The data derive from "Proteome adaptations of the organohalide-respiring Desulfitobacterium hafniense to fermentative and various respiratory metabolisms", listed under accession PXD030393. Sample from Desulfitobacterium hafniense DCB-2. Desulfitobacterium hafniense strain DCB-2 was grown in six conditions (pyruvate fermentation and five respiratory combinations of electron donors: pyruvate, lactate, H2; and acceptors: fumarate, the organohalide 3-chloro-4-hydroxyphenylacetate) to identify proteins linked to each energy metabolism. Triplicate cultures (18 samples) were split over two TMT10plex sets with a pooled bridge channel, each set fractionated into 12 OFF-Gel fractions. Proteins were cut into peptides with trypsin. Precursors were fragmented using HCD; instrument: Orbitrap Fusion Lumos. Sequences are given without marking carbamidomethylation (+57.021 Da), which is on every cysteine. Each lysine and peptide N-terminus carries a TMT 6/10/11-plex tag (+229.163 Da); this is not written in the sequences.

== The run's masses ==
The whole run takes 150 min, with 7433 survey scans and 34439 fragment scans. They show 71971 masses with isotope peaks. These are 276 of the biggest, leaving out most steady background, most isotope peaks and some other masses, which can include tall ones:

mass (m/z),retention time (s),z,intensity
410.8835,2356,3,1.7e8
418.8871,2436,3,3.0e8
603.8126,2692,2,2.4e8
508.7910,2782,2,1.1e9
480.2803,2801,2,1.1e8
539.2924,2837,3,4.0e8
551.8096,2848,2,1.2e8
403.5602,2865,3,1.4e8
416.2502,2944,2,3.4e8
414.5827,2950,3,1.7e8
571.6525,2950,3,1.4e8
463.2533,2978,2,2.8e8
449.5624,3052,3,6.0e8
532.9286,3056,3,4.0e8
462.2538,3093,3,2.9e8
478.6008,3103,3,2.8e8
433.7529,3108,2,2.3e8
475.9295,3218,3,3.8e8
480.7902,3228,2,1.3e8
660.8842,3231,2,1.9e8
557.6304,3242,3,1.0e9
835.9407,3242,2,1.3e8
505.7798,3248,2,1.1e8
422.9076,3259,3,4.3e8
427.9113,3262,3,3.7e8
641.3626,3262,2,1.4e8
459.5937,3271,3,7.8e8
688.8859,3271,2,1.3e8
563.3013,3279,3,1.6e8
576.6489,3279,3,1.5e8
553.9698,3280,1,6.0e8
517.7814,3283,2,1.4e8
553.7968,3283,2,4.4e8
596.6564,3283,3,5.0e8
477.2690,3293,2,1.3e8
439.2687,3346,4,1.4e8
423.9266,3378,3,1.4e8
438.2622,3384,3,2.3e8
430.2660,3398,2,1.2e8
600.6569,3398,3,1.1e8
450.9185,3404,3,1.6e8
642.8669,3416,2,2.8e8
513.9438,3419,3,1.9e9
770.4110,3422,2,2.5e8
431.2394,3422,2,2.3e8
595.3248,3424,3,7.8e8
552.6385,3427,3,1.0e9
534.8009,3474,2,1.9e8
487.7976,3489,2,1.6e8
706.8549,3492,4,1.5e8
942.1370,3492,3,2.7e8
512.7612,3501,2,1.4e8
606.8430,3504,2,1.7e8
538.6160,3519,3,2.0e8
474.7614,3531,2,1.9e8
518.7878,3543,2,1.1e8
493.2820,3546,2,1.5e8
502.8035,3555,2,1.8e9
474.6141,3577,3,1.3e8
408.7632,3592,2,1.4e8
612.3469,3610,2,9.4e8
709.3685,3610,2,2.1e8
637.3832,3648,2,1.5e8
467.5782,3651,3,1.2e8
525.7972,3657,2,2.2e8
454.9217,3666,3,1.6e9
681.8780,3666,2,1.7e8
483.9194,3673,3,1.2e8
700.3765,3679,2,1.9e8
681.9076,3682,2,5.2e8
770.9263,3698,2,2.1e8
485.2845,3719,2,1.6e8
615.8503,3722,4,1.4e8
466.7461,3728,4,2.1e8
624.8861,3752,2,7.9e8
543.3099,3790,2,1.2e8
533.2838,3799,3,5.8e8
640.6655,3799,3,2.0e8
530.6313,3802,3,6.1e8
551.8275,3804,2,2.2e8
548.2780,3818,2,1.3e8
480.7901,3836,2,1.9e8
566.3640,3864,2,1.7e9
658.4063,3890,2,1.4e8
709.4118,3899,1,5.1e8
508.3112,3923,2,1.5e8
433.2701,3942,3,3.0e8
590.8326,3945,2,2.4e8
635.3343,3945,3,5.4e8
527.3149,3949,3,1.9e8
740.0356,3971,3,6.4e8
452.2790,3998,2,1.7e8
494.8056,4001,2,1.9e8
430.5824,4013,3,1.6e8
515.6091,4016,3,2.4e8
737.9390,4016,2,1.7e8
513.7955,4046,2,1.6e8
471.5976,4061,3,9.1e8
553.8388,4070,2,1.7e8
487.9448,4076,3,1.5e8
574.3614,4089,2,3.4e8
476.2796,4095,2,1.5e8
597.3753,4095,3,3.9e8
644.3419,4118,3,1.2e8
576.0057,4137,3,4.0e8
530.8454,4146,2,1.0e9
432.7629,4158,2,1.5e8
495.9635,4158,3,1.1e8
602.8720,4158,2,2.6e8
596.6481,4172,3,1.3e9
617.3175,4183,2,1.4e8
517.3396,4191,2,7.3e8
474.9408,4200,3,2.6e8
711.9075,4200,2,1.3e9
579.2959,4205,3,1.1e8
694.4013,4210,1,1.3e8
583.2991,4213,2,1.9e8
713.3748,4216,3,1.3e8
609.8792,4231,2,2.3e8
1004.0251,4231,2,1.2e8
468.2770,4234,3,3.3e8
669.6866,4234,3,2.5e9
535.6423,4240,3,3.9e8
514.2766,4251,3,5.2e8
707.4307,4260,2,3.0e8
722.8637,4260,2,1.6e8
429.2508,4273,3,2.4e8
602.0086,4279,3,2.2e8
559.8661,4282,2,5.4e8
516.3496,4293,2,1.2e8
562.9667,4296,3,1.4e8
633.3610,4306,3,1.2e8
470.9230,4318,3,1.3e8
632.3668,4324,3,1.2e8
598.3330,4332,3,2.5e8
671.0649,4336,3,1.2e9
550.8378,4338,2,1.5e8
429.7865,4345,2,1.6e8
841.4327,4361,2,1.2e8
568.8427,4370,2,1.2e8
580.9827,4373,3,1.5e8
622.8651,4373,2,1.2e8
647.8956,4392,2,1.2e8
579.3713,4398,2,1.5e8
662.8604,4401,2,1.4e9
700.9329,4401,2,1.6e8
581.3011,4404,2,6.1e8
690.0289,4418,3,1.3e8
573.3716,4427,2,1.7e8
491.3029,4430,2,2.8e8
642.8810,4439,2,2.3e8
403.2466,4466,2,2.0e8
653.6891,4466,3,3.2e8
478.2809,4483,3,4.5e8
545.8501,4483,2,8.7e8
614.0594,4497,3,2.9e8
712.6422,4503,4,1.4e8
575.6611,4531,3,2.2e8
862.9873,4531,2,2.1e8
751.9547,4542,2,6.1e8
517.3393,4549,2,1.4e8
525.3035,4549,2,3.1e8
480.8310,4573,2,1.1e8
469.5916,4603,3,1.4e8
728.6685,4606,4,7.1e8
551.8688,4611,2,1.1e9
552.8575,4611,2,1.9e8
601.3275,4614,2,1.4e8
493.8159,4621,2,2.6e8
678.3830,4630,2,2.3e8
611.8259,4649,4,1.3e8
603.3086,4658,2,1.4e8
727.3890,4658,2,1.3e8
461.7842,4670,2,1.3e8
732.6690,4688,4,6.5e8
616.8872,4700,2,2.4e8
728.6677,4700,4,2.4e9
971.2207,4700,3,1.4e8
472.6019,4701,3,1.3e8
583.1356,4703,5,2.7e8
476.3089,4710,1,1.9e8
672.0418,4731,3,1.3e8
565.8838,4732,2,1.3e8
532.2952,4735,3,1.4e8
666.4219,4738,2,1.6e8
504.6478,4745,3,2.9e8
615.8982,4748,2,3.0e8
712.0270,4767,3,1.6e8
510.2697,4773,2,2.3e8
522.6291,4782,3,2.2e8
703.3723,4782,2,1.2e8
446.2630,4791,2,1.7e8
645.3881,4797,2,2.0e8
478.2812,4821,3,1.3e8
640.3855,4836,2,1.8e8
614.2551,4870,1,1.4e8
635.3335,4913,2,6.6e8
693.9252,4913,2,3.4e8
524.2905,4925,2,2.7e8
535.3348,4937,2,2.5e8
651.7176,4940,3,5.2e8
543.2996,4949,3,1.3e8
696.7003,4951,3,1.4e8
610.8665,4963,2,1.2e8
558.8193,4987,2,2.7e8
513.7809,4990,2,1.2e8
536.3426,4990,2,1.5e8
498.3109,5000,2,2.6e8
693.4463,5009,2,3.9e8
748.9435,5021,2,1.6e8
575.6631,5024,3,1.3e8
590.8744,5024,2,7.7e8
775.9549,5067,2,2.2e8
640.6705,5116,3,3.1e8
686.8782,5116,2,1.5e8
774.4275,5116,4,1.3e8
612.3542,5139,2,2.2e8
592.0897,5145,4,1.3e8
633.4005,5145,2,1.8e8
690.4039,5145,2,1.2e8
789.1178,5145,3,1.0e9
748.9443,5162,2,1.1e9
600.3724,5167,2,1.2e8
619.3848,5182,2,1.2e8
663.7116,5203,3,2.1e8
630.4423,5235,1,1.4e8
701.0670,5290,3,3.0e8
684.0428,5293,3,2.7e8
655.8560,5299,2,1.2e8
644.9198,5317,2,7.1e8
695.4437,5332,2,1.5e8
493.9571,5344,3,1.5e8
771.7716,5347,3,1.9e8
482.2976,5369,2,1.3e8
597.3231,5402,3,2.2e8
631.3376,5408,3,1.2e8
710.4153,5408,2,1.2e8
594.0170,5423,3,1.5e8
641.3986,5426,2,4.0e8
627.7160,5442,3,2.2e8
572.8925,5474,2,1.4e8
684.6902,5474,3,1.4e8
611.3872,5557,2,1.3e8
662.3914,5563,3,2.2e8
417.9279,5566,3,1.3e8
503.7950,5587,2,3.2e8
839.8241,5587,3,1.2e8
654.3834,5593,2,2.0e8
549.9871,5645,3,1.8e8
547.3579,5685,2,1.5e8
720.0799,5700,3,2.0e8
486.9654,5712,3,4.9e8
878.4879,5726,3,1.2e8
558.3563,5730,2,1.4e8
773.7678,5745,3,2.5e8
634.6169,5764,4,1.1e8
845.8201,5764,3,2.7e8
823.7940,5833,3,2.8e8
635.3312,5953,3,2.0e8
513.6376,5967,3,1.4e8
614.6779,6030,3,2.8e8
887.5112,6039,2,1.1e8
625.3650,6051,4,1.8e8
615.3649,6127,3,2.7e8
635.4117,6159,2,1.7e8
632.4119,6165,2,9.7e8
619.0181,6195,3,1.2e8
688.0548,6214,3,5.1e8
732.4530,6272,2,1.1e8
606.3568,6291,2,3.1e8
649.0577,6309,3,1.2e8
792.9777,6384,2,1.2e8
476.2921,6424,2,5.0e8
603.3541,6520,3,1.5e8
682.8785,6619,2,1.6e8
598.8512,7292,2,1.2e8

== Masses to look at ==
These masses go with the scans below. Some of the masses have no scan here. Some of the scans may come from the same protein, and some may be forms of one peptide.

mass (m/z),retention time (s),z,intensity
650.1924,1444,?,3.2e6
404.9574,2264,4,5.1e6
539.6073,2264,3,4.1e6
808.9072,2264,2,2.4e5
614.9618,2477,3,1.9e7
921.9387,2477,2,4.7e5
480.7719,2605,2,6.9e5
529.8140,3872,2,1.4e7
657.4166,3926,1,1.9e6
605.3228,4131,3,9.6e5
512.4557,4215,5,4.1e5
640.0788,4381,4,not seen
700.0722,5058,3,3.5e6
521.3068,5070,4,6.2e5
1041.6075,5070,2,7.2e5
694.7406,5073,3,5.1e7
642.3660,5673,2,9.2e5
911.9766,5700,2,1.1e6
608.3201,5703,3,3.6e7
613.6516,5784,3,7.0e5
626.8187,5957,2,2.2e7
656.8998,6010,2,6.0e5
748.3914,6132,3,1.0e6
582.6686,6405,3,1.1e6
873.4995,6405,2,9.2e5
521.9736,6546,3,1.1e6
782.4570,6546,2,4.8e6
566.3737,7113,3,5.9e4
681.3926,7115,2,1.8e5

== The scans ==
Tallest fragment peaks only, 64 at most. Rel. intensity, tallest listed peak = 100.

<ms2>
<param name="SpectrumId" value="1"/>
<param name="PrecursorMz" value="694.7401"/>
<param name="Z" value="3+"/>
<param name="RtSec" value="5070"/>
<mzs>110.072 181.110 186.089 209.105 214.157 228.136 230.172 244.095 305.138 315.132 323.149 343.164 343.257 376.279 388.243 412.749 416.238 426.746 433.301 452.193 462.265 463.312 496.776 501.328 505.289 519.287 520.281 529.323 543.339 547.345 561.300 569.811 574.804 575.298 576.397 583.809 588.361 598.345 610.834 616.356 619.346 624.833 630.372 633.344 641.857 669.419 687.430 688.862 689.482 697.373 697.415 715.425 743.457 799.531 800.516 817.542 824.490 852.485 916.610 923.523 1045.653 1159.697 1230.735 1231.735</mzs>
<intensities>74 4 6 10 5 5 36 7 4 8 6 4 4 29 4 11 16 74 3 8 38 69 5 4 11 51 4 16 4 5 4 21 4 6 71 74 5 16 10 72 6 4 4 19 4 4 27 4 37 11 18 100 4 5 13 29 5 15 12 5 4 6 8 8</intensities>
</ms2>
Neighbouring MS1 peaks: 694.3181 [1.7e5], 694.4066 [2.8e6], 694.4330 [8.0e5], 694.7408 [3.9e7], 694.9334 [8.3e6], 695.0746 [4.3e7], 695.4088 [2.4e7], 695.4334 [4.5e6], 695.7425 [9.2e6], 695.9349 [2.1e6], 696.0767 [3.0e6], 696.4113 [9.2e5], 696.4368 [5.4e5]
Peptide call: GEISVHANEVQILSK
Confidence: near certain, 99%
Alternative assignments: none
Ion assignments:
110.072: H immonium
181.110: int(HA-CO)
186.089: int(AN)
209.105: int(HA)
228.136: int(VQ)
230.172: whole tag
244.095: int(NE)
315.132: int(ANE)
323.149: int(HAN)
343.164: int(NEV)
376.279: y1
388.243: a2
416.238: b2
426.746: b6++
452.193: int(HANE)
462.265: b7++
463.312: y2
501.328: a3
519.287: b8++
529.323: b3
574.804: b9-H2O++
575.298: b9-NH3++
576.397: y3
583.809: b9++
588.361: a4
598.345: b4-H2O
616.356: b4
624.833: b10-NH3++
633.344: b10++
687.430: a5
688.862: b11-NH3++
689.482: y4
697.373: b11++
697.415: b5-H2O
715.425: b5
799.531: y5-H2O
800.516: y5-NH3
817.542: y5
824.490: a6
852.485: b6
916.610: y6
923.523: b7
1045.653: y7
1159.697: y8
1230.735: y9
1231.735: y9 isotope

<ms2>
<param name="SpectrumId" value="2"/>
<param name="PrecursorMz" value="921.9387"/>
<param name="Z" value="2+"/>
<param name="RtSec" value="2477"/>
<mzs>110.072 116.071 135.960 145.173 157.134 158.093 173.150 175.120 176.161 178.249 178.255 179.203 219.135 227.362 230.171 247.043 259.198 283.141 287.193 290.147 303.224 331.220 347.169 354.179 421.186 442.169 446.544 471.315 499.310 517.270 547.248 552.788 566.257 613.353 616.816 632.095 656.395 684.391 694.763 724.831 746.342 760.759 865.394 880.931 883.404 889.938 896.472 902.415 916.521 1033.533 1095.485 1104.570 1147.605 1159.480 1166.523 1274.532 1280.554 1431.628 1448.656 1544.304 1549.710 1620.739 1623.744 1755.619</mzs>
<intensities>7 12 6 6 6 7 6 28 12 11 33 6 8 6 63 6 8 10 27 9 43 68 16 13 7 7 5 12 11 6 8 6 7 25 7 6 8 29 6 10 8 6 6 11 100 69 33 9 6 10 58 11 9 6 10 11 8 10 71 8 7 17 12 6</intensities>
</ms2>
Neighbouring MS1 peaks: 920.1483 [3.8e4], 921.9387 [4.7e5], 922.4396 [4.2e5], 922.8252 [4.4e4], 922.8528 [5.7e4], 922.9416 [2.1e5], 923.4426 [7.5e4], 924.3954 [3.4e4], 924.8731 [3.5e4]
Peptide call: TPANAPDHAQSSM(ox)DR
Confidence: near certain, 99%
Alternative assignments: none
Ion assignments:
110.072: H immonium
158.093: y1-NH3
175.120: y1
230.171: whole tag
283.141: int(PAN)
290.147: y2
303.224: a1
331.220: b1
354.179: int(PANA)
421.186: int(APDH)
471.315: a3
499.310: b3
517.270: b8++
547.248: y5-CH4SO
552.788: b9++
566.257: int(PANAPD)
613.353: b4
616.816: b10++
656.395: a5
684.391: b5
746.342: y7-CH4SO
883.404: y8-CH4SO
889.938: parent-CH4SO++
896.472: b7
1033.533: b8
1095.485: y10-CH4SO
1104.570: b9
1159.480: y10
1166.523: y11-CH4SO
1448.656: y14-CH4SO

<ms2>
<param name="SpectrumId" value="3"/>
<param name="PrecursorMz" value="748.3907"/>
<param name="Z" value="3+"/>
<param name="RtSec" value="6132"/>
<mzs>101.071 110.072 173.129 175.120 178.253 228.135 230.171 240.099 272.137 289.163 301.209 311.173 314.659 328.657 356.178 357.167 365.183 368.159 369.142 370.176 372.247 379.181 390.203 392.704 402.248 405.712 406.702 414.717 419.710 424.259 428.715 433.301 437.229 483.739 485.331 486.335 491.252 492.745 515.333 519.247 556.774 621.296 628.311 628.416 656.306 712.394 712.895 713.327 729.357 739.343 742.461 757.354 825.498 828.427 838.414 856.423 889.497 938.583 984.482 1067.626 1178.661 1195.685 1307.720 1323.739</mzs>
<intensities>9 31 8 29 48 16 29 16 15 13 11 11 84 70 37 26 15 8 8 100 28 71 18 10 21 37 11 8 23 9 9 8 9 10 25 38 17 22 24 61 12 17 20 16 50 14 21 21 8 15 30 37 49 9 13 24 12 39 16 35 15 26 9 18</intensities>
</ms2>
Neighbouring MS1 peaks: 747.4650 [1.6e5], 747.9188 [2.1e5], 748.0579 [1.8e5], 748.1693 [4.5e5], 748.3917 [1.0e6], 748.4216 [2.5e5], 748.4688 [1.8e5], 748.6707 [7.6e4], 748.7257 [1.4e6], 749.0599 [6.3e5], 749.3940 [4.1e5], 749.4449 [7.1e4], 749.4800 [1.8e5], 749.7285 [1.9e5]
Peptide call: CEHTVQQELM(ox)NLILNR
Confidence: near certain, 99%
Alternative assignments: none
Ion assignments:
101.071: Q immonium
110.072: H immonium
175.120: y1
228.135: int(VQ)
230.171: whole tag
272.137: y2-NH3
289.163: y2
328.657: b3++
368.159: int(EHT)
370.176: b4-H2O++
379.181: b4++
390.203: b1
402.248: y3
419.710: b5-H2O++
428.715: b5++
483.739: b6-H2O++
491.252: a2
492.745: b6++
515.333: y4
519.247: b2
556.774: b7++
621.296: b8++
628.311: a3
628.416: y5
656.306: b3
729.357: a4
739.343: b4-H2O
742.461: y6
757.354: b4
825.498: y7-CH4SO
828.427: a5
838.414: b5-H2O
856.423: b5
889.497: y7
938.583: y8-CH4SO
984.482: b6
1067.626: y9-CH4SO
1195.685: y10-CH4SO
1323.739: y11-CH4SO

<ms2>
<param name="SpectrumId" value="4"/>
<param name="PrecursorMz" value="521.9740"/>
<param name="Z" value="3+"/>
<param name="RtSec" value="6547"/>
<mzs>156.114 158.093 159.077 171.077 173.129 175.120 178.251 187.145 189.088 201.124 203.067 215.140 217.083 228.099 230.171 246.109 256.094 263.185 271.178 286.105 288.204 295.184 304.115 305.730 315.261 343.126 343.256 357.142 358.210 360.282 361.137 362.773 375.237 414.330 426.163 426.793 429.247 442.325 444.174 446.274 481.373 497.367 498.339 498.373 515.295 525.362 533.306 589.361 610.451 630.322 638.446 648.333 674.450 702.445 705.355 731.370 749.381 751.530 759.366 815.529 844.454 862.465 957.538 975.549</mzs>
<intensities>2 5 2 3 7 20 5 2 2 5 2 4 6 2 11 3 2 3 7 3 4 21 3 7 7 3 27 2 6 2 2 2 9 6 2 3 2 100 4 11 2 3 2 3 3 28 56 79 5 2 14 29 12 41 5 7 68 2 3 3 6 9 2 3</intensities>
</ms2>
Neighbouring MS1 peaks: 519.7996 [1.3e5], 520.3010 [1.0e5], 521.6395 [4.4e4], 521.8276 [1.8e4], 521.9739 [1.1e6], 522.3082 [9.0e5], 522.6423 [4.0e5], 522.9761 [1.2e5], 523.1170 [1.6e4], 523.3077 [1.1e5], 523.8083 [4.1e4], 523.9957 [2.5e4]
Peptide call: LVM(ox)LLTDSASIR
Confidence: near certain, 99%
Alternative assignments: none
Ion assignments:
158.093: y1-NH3
159.077: int(SA)
173.129: int(SI-CO)
175.120: y1
187.145: int(LT-CO)
189.088: int(TD-CO)
201.124: int(SI)
203.067: int(DS)
215.140: int(LT)
217.083: int(TD)
228.099: int(SAS-H2O)
230.171: whole tag
246.109: int(SAS)
271.178: y2-NH3
286.105: int(TDS-H2O)
288.204: y2
304.115: int(TDS)
315.261: a1
343.256: b1
358.210: y3-NH3
361.137: int(DSAS)
375.237: y3
414.330: a2
429.247: y4-NH3
442.325: b2
446.274: y4
515.295: y5-H2O
525.362: b3-CH4SO
533.306: y5
589.361: b3
630.322: y6-H2O
638.446: b4-CH4SO
648.333: y6
674.450: a4
702.445: b4
731.370: y7-H2O
749.381: y7
751.530: b5-CH4SO
815.529: b5
844.454: y8-H2O
862.465: y8
957.538: y9-H2O
975.549: y9

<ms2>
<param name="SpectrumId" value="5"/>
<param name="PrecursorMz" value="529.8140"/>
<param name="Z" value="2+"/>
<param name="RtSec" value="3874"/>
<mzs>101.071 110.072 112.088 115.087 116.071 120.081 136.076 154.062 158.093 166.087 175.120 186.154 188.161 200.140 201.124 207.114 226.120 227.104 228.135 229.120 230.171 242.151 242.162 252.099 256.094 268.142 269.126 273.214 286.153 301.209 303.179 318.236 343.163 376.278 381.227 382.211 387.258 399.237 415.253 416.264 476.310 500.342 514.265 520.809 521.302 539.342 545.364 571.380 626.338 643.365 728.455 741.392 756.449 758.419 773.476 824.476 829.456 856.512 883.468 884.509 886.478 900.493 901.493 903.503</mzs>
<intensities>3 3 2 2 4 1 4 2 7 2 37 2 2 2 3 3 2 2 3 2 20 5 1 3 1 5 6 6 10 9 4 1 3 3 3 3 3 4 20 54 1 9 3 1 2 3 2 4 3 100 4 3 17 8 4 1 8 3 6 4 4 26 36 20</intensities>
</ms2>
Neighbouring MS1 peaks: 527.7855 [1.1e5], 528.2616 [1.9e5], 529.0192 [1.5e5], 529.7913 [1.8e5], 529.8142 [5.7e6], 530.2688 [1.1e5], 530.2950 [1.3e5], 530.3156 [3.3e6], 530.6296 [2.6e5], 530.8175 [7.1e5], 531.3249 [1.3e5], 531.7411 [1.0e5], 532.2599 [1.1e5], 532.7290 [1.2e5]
Peptide call: ANLDLQR
Confidence: very likely, 95%
Alternative assignments: none
Ion assignments:
101.071: Q immonium
112.088: R-NH3 immonium
158.093: y1-NH3
175.120: y1
200.140: int(NL-CO)
201.124: int(LD-CO)
228.135: int(NL)
229.120: int(LD)
230.171: whole tag
242.151: int(LQ)
273.214: a1
286.153: y2-NH3
301.209: b1
303.179: y2
343.163: int(NLD)
387.258: a2
399.237: y3-NH3
415.253: b2
416.264: y3
500.342: a3
514.265: y4-NH3
520.809: parent-H2O++
521.302: parent-NH3++
626.338: b4-NH3
643.365: b4
728.455: a5
741.392: y6-NH3
756.449: b5
758.419: y6
856.512: a6
884.509: b6

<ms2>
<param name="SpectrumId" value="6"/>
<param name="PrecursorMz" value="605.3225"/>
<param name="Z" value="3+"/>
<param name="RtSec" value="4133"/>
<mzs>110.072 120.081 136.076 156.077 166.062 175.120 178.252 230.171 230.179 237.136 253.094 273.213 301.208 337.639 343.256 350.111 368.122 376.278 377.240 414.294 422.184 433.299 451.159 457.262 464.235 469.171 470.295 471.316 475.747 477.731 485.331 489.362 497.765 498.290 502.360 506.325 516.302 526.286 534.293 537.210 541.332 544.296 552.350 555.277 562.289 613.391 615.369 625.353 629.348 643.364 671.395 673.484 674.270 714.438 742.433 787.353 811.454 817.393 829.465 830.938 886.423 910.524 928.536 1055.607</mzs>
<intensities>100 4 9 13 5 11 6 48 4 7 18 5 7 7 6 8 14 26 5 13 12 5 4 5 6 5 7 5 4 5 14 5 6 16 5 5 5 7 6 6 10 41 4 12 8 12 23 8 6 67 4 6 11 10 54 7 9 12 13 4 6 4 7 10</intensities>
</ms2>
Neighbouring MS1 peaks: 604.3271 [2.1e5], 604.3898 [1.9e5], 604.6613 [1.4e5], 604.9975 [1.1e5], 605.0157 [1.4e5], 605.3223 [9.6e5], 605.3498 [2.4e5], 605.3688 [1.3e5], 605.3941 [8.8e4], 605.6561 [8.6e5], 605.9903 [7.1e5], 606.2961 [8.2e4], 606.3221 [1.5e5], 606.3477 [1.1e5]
Peptide call: IAAQQ(deam)SVVIHDSCR
Confidence: near certain, 98%
Alternative assignments: none
Ion assignments:
110.072: H immonium
175.120: y1
230.171: whole tag
337.639: y5++
343.256: b1
414.294: b2
422.184: y3
485.331: b3
537.210: y4
613.391: b4
674.270: y5
714.438: a5
742.433: b5
787.353: y6
811.454: b6-H2O
829.465: b6
886.423: y7
910.524: b7-H2O
928.536: b7

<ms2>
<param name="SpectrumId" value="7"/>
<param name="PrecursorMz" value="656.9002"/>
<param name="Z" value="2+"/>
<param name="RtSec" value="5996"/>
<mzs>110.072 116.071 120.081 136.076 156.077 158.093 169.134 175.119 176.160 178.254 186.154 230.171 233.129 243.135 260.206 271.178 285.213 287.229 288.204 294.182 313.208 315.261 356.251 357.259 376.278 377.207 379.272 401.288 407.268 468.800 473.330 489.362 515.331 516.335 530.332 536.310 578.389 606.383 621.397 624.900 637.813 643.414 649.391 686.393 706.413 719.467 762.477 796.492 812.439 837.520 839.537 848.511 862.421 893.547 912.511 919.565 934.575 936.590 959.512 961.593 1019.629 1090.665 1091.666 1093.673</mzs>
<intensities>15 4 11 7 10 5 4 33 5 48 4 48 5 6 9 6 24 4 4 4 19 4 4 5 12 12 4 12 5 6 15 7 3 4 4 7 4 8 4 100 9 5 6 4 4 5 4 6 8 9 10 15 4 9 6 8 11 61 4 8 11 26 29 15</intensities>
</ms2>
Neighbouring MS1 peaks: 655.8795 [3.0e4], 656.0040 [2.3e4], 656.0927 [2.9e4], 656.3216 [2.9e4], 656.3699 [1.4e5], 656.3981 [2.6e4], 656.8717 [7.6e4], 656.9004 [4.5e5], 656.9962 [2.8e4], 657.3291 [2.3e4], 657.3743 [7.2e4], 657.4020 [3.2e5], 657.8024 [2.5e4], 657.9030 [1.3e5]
Peptide call: M(ox)PPVLELIR
Confidence: near certain, 99%
Alternative assignments: none
Ion assignments:
158.093: y1-NH3
175.119: y1
230.171: whole tag
271.178: y2-NH3
288.204: y2
294.182: int(PPV)
313.208: y5-H2O++
377.207: b1
401.288: y3
407.268: int(PPVL)
468.800: y8++
530.332: y4
536.310: int(PPVLE)
606.383: b4-CH4SO
624.900: parent-CH4SO++
643.414: y5
649.391: int(PPVLEL)
719.467: b5-CH4SO
839.537: y7
848.511: b6-CH4SO
912.511: b6
919.565: y8-NH3
936.590: y8
961.593: b7-CH4SO

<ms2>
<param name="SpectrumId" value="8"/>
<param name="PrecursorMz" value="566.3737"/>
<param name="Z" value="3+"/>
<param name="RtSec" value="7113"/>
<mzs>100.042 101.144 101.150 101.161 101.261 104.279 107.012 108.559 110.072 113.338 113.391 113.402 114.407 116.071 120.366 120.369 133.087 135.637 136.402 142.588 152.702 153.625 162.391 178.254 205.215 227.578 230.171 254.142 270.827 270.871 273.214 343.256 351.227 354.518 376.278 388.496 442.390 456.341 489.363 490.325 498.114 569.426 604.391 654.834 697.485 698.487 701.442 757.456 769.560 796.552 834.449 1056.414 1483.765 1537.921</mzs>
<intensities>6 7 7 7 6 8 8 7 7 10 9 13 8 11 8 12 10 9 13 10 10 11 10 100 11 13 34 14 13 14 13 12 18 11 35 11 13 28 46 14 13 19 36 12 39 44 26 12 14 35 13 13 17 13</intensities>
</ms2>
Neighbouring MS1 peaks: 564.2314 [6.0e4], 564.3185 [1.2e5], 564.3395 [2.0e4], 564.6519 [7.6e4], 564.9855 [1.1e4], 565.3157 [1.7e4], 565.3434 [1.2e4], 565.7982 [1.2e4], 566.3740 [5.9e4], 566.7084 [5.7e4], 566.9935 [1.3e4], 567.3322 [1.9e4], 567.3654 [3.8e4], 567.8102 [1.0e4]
Peptide call: ILLAGVISPDLK
Confidence: near certain, 99%
Alternative assignments: none
Ion assignments:
230.171: whole tag
343.256: b1
351.227: y4++
376.278: y1
456.341: b2
489.363: y2
569.426: b3
604.391: y3
697.485: b5
701.442: y4
796.552: b6

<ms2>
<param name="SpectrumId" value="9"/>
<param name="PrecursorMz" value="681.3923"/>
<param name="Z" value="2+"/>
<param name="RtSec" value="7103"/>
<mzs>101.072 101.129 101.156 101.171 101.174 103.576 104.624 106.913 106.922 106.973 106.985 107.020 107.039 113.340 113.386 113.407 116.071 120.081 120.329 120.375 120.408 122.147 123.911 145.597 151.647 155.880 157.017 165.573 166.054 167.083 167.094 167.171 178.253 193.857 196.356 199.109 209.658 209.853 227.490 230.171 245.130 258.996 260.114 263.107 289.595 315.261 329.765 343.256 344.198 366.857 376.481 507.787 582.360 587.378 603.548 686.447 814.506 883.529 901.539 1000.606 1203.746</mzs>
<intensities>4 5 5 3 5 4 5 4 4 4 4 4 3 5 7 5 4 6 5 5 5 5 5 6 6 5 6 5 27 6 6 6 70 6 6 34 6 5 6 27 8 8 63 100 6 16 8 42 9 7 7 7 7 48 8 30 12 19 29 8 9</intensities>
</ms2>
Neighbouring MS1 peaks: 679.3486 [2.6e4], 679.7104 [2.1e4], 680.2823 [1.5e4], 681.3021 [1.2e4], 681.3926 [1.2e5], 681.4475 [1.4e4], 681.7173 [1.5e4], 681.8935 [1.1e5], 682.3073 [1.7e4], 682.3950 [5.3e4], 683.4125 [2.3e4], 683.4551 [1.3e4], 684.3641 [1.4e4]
Peptide call: IPFVQSVVPM(ox)
Confidence: near certain, 98%
Alternative assignments: none
Ion assignments:
101.072: Q immonium
120.081: F immonium
166.054: y1
199.109: y2-CH4SO
230.171: whole tag
245.130: int(PF)
263.107: y2
315.261: a1
343.256: b1
344.198: int(PFV)
587.378: b3
686.447: b4
814.506: b5
883.529: b6-H2O
901.539: b6
1000.606: b7

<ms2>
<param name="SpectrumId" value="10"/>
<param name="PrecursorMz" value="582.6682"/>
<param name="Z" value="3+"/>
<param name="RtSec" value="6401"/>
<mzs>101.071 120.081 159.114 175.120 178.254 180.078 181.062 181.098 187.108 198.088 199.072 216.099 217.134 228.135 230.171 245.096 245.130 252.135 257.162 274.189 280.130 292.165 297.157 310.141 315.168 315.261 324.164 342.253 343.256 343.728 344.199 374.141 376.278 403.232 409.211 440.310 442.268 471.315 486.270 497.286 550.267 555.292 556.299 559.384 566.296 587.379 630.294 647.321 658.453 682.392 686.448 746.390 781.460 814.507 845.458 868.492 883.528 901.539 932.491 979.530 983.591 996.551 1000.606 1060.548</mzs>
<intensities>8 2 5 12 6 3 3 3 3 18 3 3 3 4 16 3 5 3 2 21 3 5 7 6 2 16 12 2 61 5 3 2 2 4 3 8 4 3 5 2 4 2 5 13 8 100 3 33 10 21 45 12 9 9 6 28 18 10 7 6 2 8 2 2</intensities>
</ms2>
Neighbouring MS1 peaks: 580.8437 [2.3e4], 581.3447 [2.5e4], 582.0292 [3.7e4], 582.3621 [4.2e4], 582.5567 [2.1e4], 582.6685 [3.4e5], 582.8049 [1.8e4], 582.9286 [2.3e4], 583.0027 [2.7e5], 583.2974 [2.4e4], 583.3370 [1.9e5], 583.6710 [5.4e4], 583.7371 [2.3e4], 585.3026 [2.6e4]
Relative to scan 9, the neutral mass is about 384.21 Da heavier. Recurring here: that scan's b1, b3, b4, b5, b6 and b7. Moved by the same mass: that scan's y1 to 550.267 (y4 here), y2 to 647.321 (y5 here).
Peptide call: IPFVQSVVPM(ox)EVR
Confidence: near certain, 99%
Alternative assignments: none
Ion assignments:
101.071: Q immonium
120.081: F immonium
159.114: int(SV-CO)
175.120: y1
187.108: int(SV)
198.088: int(QS-H2O)
216.099: int(QS)
217.134: int(PF-CO)
228.135: int(VQ)
230.171: whole tag
245.096: int(PM(ox))
245.130: int(PF)
257.162: y2-NH3
274.189: y2
292.165: y5-CH4SO++
297.157: int(VQS-H2O)
315.168: int(VQS)
315.261: a1
324.164: y5++
343.256: b1
344.199: int(PFV)
374.141: int(PM(ox)E)
403.232: y3
440.310: b2
486.270: y4-CH4SO
550.267: y4
559.384: a3
587.379: b3
630.294: y5-NH3
647.321: y5
658.453: a4
682.392: y6-CH4SO
686.448: b4
746.390: y6
781.460: y7-CH4SO
814.507: b5
845.458: y7
868.492: y8-CH4SO
883.528: b6-H2O
901.539: b6
932.491: y8
996.551: y9-CH4SO
1000.606: b7
1060.548: y9

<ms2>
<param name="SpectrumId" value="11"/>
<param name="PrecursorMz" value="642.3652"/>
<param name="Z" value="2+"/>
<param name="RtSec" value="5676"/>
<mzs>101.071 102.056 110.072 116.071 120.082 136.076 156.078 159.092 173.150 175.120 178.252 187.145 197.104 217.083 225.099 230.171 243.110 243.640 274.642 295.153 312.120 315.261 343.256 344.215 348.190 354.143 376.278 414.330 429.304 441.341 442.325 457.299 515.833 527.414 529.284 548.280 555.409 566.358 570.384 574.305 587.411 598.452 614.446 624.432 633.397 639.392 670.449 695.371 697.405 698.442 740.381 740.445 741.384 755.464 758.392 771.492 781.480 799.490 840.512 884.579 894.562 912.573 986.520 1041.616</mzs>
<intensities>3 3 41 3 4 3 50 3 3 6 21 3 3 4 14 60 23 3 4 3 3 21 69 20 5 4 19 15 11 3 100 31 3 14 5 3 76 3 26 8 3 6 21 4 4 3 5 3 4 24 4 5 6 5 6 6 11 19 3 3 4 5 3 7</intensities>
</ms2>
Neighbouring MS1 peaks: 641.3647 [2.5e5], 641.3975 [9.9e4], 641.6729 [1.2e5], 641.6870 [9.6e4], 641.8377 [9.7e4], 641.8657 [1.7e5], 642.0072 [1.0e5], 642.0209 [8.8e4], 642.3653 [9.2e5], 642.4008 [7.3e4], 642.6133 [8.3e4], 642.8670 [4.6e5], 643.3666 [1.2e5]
Peptide call: NILQTLESH
Confidence: near certain, 99%
Alternative assignments: none
Ion assignments:
101.071: Q immonium
102.056: E immonium
110.072: H immonium
156.078: y1
225.099: y2-H2O
230.171: whole tag
243.110: y2
344.215: b1
354.143: y3-H2O
429.304: a2
457.299: b2
570.384: b3
670.449: a4
698.442: b4
771.492: a5
781.480: b5-H2O
799.490: b5
884.579: a6
894.562: b6-H2O
912.573: b6
1041.616: b7

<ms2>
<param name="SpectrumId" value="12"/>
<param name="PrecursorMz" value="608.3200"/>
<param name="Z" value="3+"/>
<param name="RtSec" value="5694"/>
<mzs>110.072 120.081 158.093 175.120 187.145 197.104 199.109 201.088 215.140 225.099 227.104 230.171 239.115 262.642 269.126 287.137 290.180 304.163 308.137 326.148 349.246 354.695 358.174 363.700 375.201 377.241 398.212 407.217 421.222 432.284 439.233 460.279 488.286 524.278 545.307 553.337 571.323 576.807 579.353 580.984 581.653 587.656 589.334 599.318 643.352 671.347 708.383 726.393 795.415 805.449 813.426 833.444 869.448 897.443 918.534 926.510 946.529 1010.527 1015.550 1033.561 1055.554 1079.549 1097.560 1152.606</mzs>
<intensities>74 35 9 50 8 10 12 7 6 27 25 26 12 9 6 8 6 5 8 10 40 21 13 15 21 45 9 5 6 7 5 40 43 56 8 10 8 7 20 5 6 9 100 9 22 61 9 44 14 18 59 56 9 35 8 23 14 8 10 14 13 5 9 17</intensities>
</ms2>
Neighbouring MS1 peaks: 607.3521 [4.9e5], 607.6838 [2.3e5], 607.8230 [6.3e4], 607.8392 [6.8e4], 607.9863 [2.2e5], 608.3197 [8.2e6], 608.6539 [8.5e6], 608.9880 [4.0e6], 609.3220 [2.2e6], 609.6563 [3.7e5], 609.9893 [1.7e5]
Peptide call: FM(ox)FPELSHTIAER
Confidence: near certain, 99%
Alternative assignments: none
Ion assignments:
110.072: H immonium
120.081: F immonium
158.093: y1-NH3
175.120: y1
187.145: int(TI-CO)
197.104: int(SH-CO)
199.109: int(PE-CO)
201.088: int(AE)
215.140: int(TI)
225.099: int(SH)
227.104: int(PE)
230.171: whole tag
239.115: int(HT)
287.137: y2-NH3
304.163: y2
308.137: int(SHT-H2O)
326.148: int(SHT)
349.246: a1
354.695: y6-H2O++
358.174: y3-NH3
363.700: y6++
375.201: y3
377.241: b1
398.212: y7-H2O++
407.217: y7++
439.233: int(LSHT)
460.279: b2-CH4SO
488.286: y4
524.278: b2
571.323: y5-H2O
576.807: y10++
589.334: y5
643.352: a3
671.347: b3
708.383: y6-H2O
726.393: y6
795.415: y7-H2O
813.426: y7
833.444: b5-CH4SO
869.448: a5
897.443: b5
926.510: y8
946.529: b6-CH4SO
1010.527: b6
1033.561: b7-CH4SO
1055.554: y9
1079.549: b7-H2O
1097.560: b7
1152.606: y10

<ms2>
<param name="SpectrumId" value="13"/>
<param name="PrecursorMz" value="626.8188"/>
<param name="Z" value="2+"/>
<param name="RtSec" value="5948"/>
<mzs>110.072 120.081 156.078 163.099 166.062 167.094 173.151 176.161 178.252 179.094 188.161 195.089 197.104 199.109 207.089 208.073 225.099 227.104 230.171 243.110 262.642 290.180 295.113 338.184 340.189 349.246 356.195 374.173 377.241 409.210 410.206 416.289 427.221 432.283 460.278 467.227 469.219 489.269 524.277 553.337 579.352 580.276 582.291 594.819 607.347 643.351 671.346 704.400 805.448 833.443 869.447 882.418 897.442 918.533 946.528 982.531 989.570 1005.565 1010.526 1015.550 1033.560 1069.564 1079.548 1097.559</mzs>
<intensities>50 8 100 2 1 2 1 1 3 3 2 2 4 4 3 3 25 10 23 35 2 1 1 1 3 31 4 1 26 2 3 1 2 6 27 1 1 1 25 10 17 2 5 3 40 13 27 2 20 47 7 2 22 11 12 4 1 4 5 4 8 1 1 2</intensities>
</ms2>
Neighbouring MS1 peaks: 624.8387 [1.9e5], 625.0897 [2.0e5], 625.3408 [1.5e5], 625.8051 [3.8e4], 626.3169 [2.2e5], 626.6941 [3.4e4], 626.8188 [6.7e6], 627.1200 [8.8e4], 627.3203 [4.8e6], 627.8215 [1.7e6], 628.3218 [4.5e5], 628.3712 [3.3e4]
Compared with scan 12, the neutral mass is about 570.32 Da lighter. Shared peaks include that scan's b1, b2, b3, b5, b6 and b7. Shifted by that mass: scan 12's y6 to 156.078 (y1 here), y7 to 243.110 (y2 here), y8 to 356.195 (y3 here), y10 to 582.291 (y5 here).
Peptide call: FM(ox)FPELSH
Confidence: near certain, 99%
Alternative assignments: none
Ion assignments:
110.072: H immonium
120.081: F immonium
156.078: y1
199.109: int(PE-CO)
225.099: y2-H2O
227.104: int(PE)
230.171: whole tag
243.110: y2
295.113: int(M(ox)F)
338.184: y3-H2O
340.189: int(PEL)
349.246: a1
356.195: y3
374.173: int(FPE)
377.241: b1
427.221: int(PELS)
460.278: b2-CH4SO
467.227: y4-H2O
524.277: b2
582.291: y5
594.819: parent-CH4SO++
607.347: b3-CH4SO
643.351: a3
671.346: b3
704.400: b4-CH4SO
833.443: b5-CH4SO
869.447: a5
897.442: b5
946.528: b6-CH4SO
982.531: a6
1010.526: b6
1033.560: b7-CH4SO
1069.564: a7
1079.548: b7-H2O
1097.559: b7

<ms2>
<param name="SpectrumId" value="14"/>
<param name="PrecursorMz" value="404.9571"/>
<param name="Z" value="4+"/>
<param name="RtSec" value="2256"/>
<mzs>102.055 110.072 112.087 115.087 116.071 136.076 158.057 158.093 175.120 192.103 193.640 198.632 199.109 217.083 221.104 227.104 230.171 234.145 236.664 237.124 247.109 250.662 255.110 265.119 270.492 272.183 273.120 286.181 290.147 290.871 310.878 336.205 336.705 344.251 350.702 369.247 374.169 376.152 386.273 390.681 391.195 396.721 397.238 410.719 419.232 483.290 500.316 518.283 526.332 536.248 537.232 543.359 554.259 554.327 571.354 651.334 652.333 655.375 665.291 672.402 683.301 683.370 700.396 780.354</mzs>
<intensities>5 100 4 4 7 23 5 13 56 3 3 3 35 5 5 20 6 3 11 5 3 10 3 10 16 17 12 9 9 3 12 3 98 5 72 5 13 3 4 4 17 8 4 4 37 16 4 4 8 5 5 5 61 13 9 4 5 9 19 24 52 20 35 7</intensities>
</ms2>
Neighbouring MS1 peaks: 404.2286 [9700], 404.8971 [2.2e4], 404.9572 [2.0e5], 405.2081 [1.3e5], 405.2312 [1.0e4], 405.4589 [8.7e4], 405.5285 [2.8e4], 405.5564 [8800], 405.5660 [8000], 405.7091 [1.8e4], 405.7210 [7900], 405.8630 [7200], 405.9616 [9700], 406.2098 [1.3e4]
Peptide call: RNAEHPEYTDR
Confidence: near certain, 99%
Alternative assignments: none
Ion assignments:
102.055: E immonium
110.072: H immonium
112.087: R-NH3 immonium
136.076: Y immonium
158.093: y1-NH3
175.120: y1
193.640: b1++
199.109: int(PE-CO)
217.083: int(TD)
227.104: int(PE)
230.171: whole tag
237.124: int(YT-CO)
247.109: int(YT-H2O)
250.662: b2++
265.119: int(YT)
273.120: y2-NH3
286.181: b3++
290.147: y2
350.702: b4++
374.169: y3-NH3
386.273: b1
390.681: y6++
391.195: y3
410.719: b5-NH3++
419.232: b5++
483.290: b2-NH3
500.316: b2
536.248: y4-H2O
537.232: y4-NH3
543.359: a3
554.259: y4
554.327: b3-NH3
571.354: b3
665.291: y5-H2O
672.402: a4
683.301: y5
683.370: b4-NH3
700.396: b4
780.354: y6

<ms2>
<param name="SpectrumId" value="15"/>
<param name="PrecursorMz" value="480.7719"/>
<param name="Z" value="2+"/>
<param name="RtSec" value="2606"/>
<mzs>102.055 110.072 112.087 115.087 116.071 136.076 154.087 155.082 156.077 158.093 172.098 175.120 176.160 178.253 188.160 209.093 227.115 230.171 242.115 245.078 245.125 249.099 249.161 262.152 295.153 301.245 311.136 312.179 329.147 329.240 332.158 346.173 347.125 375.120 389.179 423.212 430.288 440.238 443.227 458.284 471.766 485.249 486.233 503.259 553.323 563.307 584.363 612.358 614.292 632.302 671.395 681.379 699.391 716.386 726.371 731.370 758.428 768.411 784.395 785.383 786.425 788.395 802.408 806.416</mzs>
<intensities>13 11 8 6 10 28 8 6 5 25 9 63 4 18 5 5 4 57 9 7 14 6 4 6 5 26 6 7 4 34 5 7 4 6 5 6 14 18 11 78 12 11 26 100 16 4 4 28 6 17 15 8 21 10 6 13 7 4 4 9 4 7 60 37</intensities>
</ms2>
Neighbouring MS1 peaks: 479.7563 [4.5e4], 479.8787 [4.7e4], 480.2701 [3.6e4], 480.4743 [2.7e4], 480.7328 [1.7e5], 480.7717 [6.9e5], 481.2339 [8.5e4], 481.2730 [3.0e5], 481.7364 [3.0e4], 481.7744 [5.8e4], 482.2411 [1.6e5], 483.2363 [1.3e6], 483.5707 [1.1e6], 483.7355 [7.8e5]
Peptide call: VEPGSSR
Confidence: near certain, 99%
Alternative assignments: none
Ion assignments:
102.055: E immonium
112.087: R-NH3 immonium
155.082: int(PG)
158.093: y1-NH3
175.120: y1
230.171: whole tag
242.115: int(PGS)
245.125: y2-NH3
262.152: y2
301.245: a1
329.147: int(PGSS)
329.240: b1
332.158: y3-NH3
389.179: y4-NH3
430.288: a2
458.284: b2
471.766: parent-H2O++
485.249: y5-H2O
486.233: y5-NH3
503.259: y5
584.363: a4
612.358: b4
614.292: y6-H2O
632.302: y6
671.395: a5
681.379: b5-H2O
699.391: b5
758.428: a6
768.411: b6-H2O
786.425: b6

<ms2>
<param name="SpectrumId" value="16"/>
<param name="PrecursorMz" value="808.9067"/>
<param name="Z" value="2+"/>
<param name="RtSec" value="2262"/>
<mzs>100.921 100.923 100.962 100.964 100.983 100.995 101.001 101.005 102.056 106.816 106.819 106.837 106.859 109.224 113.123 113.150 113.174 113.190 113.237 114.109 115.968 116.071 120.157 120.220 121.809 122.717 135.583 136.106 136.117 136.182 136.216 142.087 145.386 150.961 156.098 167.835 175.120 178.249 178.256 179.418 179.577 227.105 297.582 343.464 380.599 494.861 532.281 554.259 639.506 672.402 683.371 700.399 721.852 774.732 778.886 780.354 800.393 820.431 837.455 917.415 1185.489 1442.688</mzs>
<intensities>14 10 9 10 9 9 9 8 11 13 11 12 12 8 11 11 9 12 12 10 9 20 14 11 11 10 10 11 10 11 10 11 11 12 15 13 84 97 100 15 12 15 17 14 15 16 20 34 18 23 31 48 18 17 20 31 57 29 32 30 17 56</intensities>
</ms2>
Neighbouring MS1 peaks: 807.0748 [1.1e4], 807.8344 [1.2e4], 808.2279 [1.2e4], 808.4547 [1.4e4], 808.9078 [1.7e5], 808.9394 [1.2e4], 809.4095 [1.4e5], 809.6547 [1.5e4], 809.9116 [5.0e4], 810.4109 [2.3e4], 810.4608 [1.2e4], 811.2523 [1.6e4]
Same neutral mass as scan 14, in a different charge state and at about the same time. Shared peaks include scan 14's b4, y1, y4 and y6.
Peptide call: RNAEHPEYTDR
Confidence: very likely, 90%
Alternative assignments: none
Ion assignments:
102.056: E immonium
175.120: y1
532.281: b7++
554.259: y4
672.402: a4
683.371: b4-NH3
700.399: b4
721.852: b10++
780.354: y6
800.393: parent-NH3++
820.431: b5-NH3
837.455: b5
917.415: y7
1442.688: b10

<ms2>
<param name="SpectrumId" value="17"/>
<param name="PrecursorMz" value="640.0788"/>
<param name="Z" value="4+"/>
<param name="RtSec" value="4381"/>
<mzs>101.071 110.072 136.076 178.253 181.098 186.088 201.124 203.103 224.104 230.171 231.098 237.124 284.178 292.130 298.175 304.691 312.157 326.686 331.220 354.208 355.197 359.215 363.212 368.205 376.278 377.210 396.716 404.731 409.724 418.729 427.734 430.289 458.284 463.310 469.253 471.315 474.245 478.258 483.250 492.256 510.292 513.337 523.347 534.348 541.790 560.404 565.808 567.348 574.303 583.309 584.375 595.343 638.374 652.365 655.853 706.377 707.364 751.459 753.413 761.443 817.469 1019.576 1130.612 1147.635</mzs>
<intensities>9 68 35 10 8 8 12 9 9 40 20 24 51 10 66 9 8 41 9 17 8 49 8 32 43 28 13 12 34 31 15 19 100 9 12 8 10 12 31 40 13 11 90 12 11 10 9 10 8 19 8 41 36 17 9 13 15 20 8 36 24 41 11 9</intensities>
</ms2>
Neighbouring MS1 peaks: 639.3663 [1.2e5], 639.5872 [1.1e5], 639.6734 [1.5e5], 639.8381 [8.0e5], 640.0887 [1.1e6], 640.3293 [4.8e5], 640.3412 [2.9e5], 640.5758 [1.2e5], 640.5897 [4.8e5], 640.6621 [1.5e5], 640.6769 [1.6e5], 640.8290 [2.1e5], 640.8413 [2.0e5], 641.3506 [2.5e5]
Peptide call: EVHGTTEVTYQGQM(ox)IDFK
Confidence: very likely, 90%
Alternative assignments: none
Ion assignments:
101.071: Q immonium
110.072: H immonium
136.076: Y immonium
186.088: int(QG)
201.124: int(VT)
203.103: int(TT)
230.171: whole tag
231.098: int(TE)
292.130: int(YQ)
298.175: b3++
326.686: b4++
331.220: a1
359.215: b1
368.205: b5-H2O++
376.278: y1
377.210: b5++
418.729: b6-H2O++
427.734: b6++
430.289: a2
458.284: b2
483.250: b7-H2O++
492.256: b7++
523.347: y2
541.790: b8++
567.348: a3
583.309: b9-H2O++
595.343: b3
638.374: y3
652.365: b4
751.459: y4
753.413: b5
1019.576: y7-CH4SO
1147.635: y8-CH4SO

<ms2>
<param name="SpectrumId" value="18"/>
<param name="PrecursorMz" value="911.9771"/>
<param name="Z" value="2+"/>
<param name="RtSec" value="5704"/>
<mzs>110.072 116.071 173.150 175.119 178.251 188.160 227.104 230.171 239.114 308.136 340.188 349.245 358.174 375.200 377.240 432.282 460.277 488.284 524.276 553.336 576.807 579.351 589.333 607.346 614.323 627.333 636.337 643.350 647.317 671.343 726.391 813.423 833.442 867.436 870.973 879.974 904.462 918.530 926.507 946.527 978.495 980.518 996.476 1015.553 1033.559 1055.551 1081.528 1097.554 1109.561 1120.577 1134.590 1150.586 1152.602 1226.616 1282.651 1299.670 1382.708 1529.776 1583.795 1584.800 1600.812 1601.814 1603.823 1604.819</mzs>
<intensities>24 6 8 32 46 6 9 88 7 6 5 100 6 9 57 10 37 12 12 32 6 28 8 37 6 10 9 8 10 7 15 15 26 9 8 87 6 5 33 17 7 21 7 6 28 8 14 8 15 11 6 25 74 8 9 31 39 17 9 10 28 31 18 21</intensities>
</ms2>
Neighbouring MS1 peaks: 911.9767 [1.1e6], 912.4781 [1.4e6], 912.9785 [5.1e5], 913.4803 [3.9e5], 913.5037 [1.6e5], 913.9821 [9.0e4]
The same neutral mass as scan 12, at another charge and at about the same time. The peaks in common include that scan's y4, y5, y6, y7, y8, y9, y10 and y10++.
Peptide call: FM(ox)FPELSHTIAER
Confidence: near certain, 99%
Alternative assignments: none
Ion assignments:
110.072: H immonium
175.119: y1
230.171: whole tag
340.188: int(PEL)
349.245: a1
358.174: y3-NH3
375.200: y3
377.240: b1
460.277: b2-CH4SO
488.284: y4
524.276: b2
576.807: y10++
589.333: y5
607.346: b3-CH4SO
643.350: a3
671.343: b3
726.391: y6
813.423: y7
833.442: b5-CH4SO
879.974: parent-CH4SO++
926.507: y8
946.527: b6-CH4SO
1033.559: b7-CH4SO
1055.551: y9
1097.554: b7
1134.590: y10-H2O
1152.602: y10
1282.651: y11-NH3
1299.670: y11
1382.708: y12-CH4SO

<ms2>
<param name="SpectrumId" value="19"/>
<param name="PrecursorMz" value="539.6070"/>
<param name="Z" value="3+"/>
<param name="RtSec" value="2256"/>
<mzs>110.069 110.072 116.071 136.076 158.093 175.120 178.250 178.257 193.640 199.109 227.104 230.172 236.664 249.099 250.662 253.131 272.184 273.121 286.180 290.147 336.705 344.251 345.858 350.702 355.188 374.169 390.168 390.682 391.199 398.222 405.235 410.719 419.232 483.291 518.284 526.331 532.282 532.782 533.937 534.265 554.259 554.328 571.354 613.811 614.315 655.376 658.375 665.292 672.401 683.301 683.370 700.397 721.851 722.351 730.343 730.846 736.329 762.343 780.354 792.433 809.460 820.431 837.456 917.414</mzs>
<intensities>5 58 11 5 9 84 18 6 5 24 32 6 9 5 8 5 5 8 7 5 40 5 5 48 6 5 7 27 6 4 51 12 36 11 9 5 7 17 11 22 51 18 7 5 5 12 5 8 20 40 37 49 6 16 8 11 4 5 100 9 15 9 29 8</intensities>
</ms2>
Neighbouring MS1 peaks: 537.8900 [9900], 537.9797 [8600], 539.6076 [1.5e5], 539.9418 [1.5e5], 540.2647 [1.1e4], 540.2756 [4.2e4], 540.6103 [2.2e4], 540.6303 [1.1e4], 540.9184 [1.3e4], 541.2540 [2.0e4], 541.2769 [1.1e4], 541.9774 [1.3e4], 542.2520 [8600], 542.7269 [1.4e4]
Same neutral mass as scan 14, in a different charge state and at about the same time. Recurring here: scan 14's b5++, y1, y2, y3, y4, y5, y6 and y6++.
Peptide call: RNAEHPEYTDR
Confidence: near certain, 99%
Alternative assignments: none
Ion assignments:
110.072: H immonium
136.076: Y immonium
158.093: y1-NH3
175.120: y1
193.640: b1++
199.109: int(PE-CO)
227.104: int(PE)
230.172: whole tag
250.662: b2++
273.121: y2-NH3
286.180: b3++
290.147: y2
350.702: b4++
374.169: y3-NH3
390.168: int(PEY)
390.682: y6++
391.199: y3
410.719: b5-NH3++
419.232: b5++
483.291: b2-NH3
532.282: b7++
533.937: parent-NH3+++
554.259: y4
554.328: b3-NH3
571.354: b3
613.811: b8++
614.315: b8++ isotope
665.292: y5-H2O
672.401: a4
683.301: y5
683.370: b4-NH3
700.397: b4
721.851: b10++
762.343: y6-H2O
780.354: y6
809.460: a5
820.431: b5-NH3
837.456: b5
917.414: y7

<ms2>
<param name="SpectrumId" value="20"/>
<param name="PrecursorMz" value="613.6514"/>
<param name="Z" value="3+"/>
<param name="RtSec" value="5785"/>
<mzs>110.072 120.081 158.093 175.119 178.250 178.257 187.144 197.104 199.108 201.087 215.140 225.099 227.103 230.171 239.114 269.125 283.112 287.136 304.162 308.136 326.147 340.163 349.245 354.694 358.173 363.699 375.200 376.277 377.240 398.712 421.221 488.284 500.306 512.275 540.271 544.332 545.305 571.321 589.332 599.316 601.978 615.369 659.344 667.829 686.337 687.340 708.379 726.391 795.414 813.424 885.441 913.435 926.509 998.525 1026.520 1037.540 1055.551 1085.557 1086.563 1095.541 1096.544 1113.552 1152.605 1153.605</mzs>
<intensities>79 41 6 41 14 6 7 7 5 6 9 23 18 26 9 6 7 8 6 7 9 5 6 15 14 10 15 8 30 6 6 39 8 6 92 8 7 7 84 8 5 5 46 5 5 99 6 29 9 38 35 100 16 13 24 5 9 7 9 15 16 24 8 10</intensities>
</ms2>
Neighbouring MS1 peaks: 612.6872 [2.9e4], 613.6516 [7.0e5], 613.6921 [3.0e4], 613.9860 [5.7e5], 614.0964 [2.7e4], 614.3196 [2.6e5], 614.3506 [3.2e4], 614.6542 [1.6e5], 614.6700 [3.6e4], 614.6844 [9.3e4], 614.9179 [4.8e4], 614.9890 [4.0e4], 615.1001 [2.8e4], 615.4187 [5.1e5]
Relative to scan 18, this peptide measures about 15.99 Da heavier. Shared peaks include that scan's y3, y4, y5, y6, y7, y8, y9 and y10. Moved by the same mass: that scan's b2 to 540.271, b3 to 687.340, b7 to 1113.552.
Peptide call: FM(diox)FPELSHTIAER
Confidence: very likely, 90%
Alternative assignments: none
Ion assignments:
110.072: H immonium
120.081: F immonium
158.093: y1-NH3
175.119: y1
187.144: int(TI-CO)
197.104: int(SH-CO)
199.108: int(PE-CO)
201.087: int(AE)
215.140: int(TI)
225.099: int(SH)
227.103: int(PE)
230.171: whole tag
239.114: int(HT)
287.136: y2-NH3
304.162: y2
308.136: int(SHT-H2O)
326.147: int(SHT)
349.245: a1
354.694: y6-H2O++
358.173: y3-NH3
363.699: y6++
375.200: y3
377.240: b1
488.284: y4
512.275: a2
540.271: b2
571.321: y5-H2O
589.332: y5
659.344: a3
687.340: b3
708.379: y6-H2O
726.391: y6
795.414: y7-H2O
813.424: y7
885.441: a5
913.435: b5
926.509: y8
998.525: a6
1026.520: b6
1037.540: y9-H2O
1055.551: y9
1085.557: a7
1086.563: a7 isotope
1095.541: b7-H2O
1096.544: b7-H2O isotope
1113.552: b7
1152.605: y10
1153.605: y10 isotope

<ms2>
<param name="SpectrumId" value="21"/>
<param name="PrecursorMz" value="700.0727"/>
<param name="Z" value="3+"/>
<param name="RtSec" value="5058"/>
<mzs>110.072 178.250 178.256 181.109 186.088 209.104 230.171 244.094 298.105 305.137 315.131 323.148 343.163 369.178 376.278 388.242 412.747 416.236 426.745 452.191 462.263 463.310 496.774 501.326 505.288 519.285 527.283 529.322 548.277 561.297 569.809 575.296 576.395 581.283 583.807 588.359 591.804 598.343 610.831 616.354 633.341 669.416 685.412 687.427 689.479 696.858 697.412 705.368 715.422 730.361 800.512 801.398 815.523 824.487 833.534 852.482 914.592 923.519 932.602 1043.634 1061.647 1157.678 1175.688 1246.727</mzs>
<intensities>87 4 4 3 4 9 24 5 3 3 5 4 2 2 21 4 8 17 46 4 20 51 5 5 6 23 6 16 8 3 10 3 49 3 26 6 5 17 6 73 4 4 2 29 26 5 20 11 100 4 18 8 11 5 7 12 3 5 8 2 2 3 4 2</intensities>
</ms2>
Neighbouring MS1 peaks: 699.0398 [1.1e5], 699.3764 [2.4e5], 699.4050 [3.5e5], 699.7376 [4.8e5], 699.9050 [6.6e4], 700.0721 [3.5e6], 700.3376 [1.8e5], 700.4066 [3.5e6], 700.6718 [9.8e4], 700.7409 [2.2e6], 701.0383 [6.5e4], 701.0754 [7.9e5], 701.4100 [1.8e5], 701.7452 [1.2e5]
Peptide call: no confident match

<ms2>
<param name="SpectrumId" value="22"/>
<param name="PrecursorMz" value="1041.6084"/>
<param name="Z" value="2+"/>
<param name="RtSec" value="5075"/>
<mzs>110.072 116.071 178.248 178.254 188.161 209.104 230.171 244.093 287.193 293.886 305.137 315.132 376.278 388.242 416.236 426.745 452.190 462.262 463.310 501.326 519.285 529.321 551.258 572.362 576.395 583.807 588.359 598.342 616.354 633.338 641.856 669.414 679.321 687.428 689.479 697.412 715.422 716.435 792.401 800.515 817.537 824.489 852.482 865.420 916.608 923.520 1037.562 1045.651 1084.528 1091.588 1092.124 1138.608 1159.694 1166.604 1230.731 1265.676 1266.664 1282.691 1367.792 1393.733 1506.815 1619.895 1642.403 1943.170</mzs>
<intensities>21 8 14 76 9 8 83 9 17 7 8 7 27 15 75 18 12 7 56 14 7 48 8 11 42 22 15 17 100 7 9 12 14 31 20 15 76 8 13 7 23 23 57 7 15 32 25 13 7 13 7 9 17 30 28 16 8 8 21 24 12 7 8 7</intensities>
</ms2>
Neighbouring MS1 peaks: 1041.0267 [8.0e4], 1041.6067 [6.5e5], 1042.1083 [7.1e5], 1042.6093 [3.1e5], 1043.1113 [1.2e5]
The same neutral mass as scan 1, at another charge and at about the same time. The peaks in common include that scan's y2, y3, y4, y5, y6, y7, y8 and y9.
Peptide call: GEISVHANEVQILSK
Confidence: near certain, 99%
Alternative assignments: none
Ion assignments:
110.072: H immonium
209.104: int(HA)
230.171: whole tag
244.093: int(NE)
287.193: b1
315.132: int(ANE)
376.278: y1
388.242: a2
416.236: b2
452.190: int(HANE)
462.262: b7++
463.310: y2
501.326: a3
519.285: b8++
529.321: b3
576.395: y3
583.807: b9++
588.359: a4
598.342: b4-H2O
616.354: b4
633.338: b10++
687.428: a5
689.479: y4
697.412: b5-H2O
715.422: b5
800.515: y5-NH3
817.537: y5
824.489: a6
852.482: b6
916.608: y6
923.520: b7
1037.562: b8
1045.651: y7
1138.608: a9
1159.694: y8
1166.604: b9
1230.731: y9
1265.676: b10
1367.792: y10
1393.733: b11
1506.815: b12
1619.895: b13

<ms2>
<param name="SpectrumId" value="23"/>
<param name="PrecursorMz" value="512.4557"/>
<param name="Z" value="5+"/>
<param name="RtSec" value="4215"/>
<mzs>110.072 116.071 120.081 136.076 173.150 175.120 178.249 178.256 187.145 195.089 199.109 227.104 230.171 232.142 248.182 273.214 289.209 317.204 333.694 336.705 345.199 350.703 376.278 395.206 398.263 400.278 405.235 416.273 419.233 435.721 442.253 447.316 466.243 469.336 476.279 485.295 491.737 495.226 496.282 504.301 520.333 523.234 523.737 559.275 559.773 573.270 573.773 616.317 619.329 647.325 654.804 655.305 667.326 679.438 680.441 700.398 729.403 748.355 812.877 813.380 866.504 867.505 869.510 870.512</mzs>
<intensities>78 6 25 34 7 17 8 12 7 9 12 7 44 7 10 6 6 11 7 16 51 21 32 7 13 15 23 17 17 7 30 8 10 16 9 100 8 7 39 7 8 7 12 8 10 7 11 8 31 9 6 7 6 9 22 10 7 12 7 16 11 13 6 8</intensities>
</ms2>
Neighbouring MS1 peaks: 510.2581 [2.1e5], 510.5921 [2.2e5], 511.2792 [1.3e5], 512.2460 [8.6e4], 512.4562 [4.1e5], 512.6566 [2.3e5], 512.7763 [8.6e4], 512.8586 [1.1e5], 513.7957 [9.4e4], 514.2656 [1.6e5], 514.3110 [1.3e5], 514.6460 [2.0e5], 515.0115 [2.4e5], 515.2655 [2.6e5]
Compared with scan 14, this peptide measures about 941.44 Da heavier. Shared peaks include that scan's b4, b4++, b5++ and y1.
Peptide call: RNAEHPEYTDRFEAFAYGR
Confidence: near certain, 99%
Alternative assignments: none
Ion assignments:
110.072: H immonium
120.081: F immonium
136.076: Y immonium
175.120: y1
230.171: whole tag
232.142: y2
350.703: b4++
395.206: y3
419.233: b5++
466.243: y4
495.226: int(FEAF)
667.326: y6-NH3
700.398: b4
748.355: y12++
812.877: y13++

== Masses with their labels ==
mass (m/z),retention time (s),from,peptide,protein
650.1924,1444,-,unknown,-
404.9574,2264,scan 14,RNAEHPEYTDR,lysS
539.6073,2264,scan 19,RNAEHPEYTDR,lysS
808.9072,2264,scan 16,RNAEHPEYTDR,lysS
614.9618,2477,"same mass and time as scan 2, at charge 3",TPANAPDHAQSSM(ox)DR,AAA ATPase (B8FRU1)
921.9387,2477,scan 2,TPANAPDHAQSSM(ox)DR,AAA ATPase (B8FRU1)
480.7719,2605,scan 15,VEPGSSR,lysS
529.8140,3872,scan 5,ANLDLQR,Band 7 protein (B8FWZ2)
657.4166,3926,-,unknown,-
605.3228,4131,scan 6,IAAQQ(deam)SVVIHDSCR,Cysteine-rich domain-containing protein (B8FYL1)
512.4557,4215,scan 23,RNAEHPEYTDRFEAFAYGR,lysS
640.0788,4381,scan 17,EVHGTTEVTYQGQM(ox)IDFK,lysS
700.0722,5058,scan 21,unknown,-
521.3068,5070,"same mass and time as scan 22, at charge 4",GEISVHANEVQILSK,lysS
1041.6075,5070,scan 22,GEISVHANEVQILSK,lysS
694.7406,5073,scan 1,GEISVHANEVQILSK,lysS
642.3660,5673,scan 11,NILQTLESH,AAA ATPase (B8FRU1)
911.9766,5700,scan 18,FM(ox)FPELSHTIAER,Cysteine-rich domain-containing protein (B8FYL1)
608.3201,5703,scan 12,FM(ox)FPELSHTIAER,Cysteine-rich domain-containing protein (B8FYL1)
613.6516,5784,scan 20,FM(diox)FPELSHTIAER,Cysteine-rich domain-containing protein (B8FYL1)
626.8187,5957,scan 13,FM(ox)FPELSH,Cysteine-rich domain-containing protein (B8FYL1)
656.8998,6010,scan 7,M(ox)PPVLELIR,Cysteine-rich domain-containing protein (B8FYL1)
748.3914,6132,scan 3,CEHTVQQELM(ox)NLILNR,AAA ATPase (B8FRU1)
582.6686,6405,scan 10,IPFVQSVVPM(ox)EVR,Band 7 protein (B8FWZ2)
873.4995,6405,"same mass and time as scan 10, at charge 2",IPFVQSVVPM(ox)EVR,Band 7 protein (B8FWZ2)
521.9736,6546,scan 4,LVM(ox)LLTDSASIR,lysS
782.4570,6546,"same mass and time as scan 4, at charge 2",LVM(ox)LLTDSASIR,lysS
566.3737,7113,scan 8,ILLAGVISPDLK,XkdN-like protein (B8FZ49)
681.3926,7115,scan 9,IPFVQSVVPM(ox),Band 7 protein (B8FWZ2)

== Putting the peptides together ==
- Scans 1, 4, 14, 15, 16, 17, 19, 22 and 23: 6 peptides of Lysine--tRNA ligase (lysS, B8FZE8). These scans cover residues 116-130, 286-303, 343-349, 384-402 and 463-474 of its 488 residues.
- Scans 2, 3 and 11: 3 peptides of AAA ATPase (Dhaf_2042, B8FRU1). These scans cover residues 130-145, 321-329 and 333-347 of its 396 residues.
- Scans 5, 9 and 10: 3 peptides of Band 7 protein (Dhaf_0815, B8FWZ2). These scans cover residues 67-79 and 205-211 of its 278 residues.
- Scans 6, 7, 12, 13, 18 and 20: 4 peptides of Cysteine-rich domain-containing protein (Dhaf_2911, B8FYL1). These scans cover residues 18-26, 224-237 and 278-290 of its 339 residues.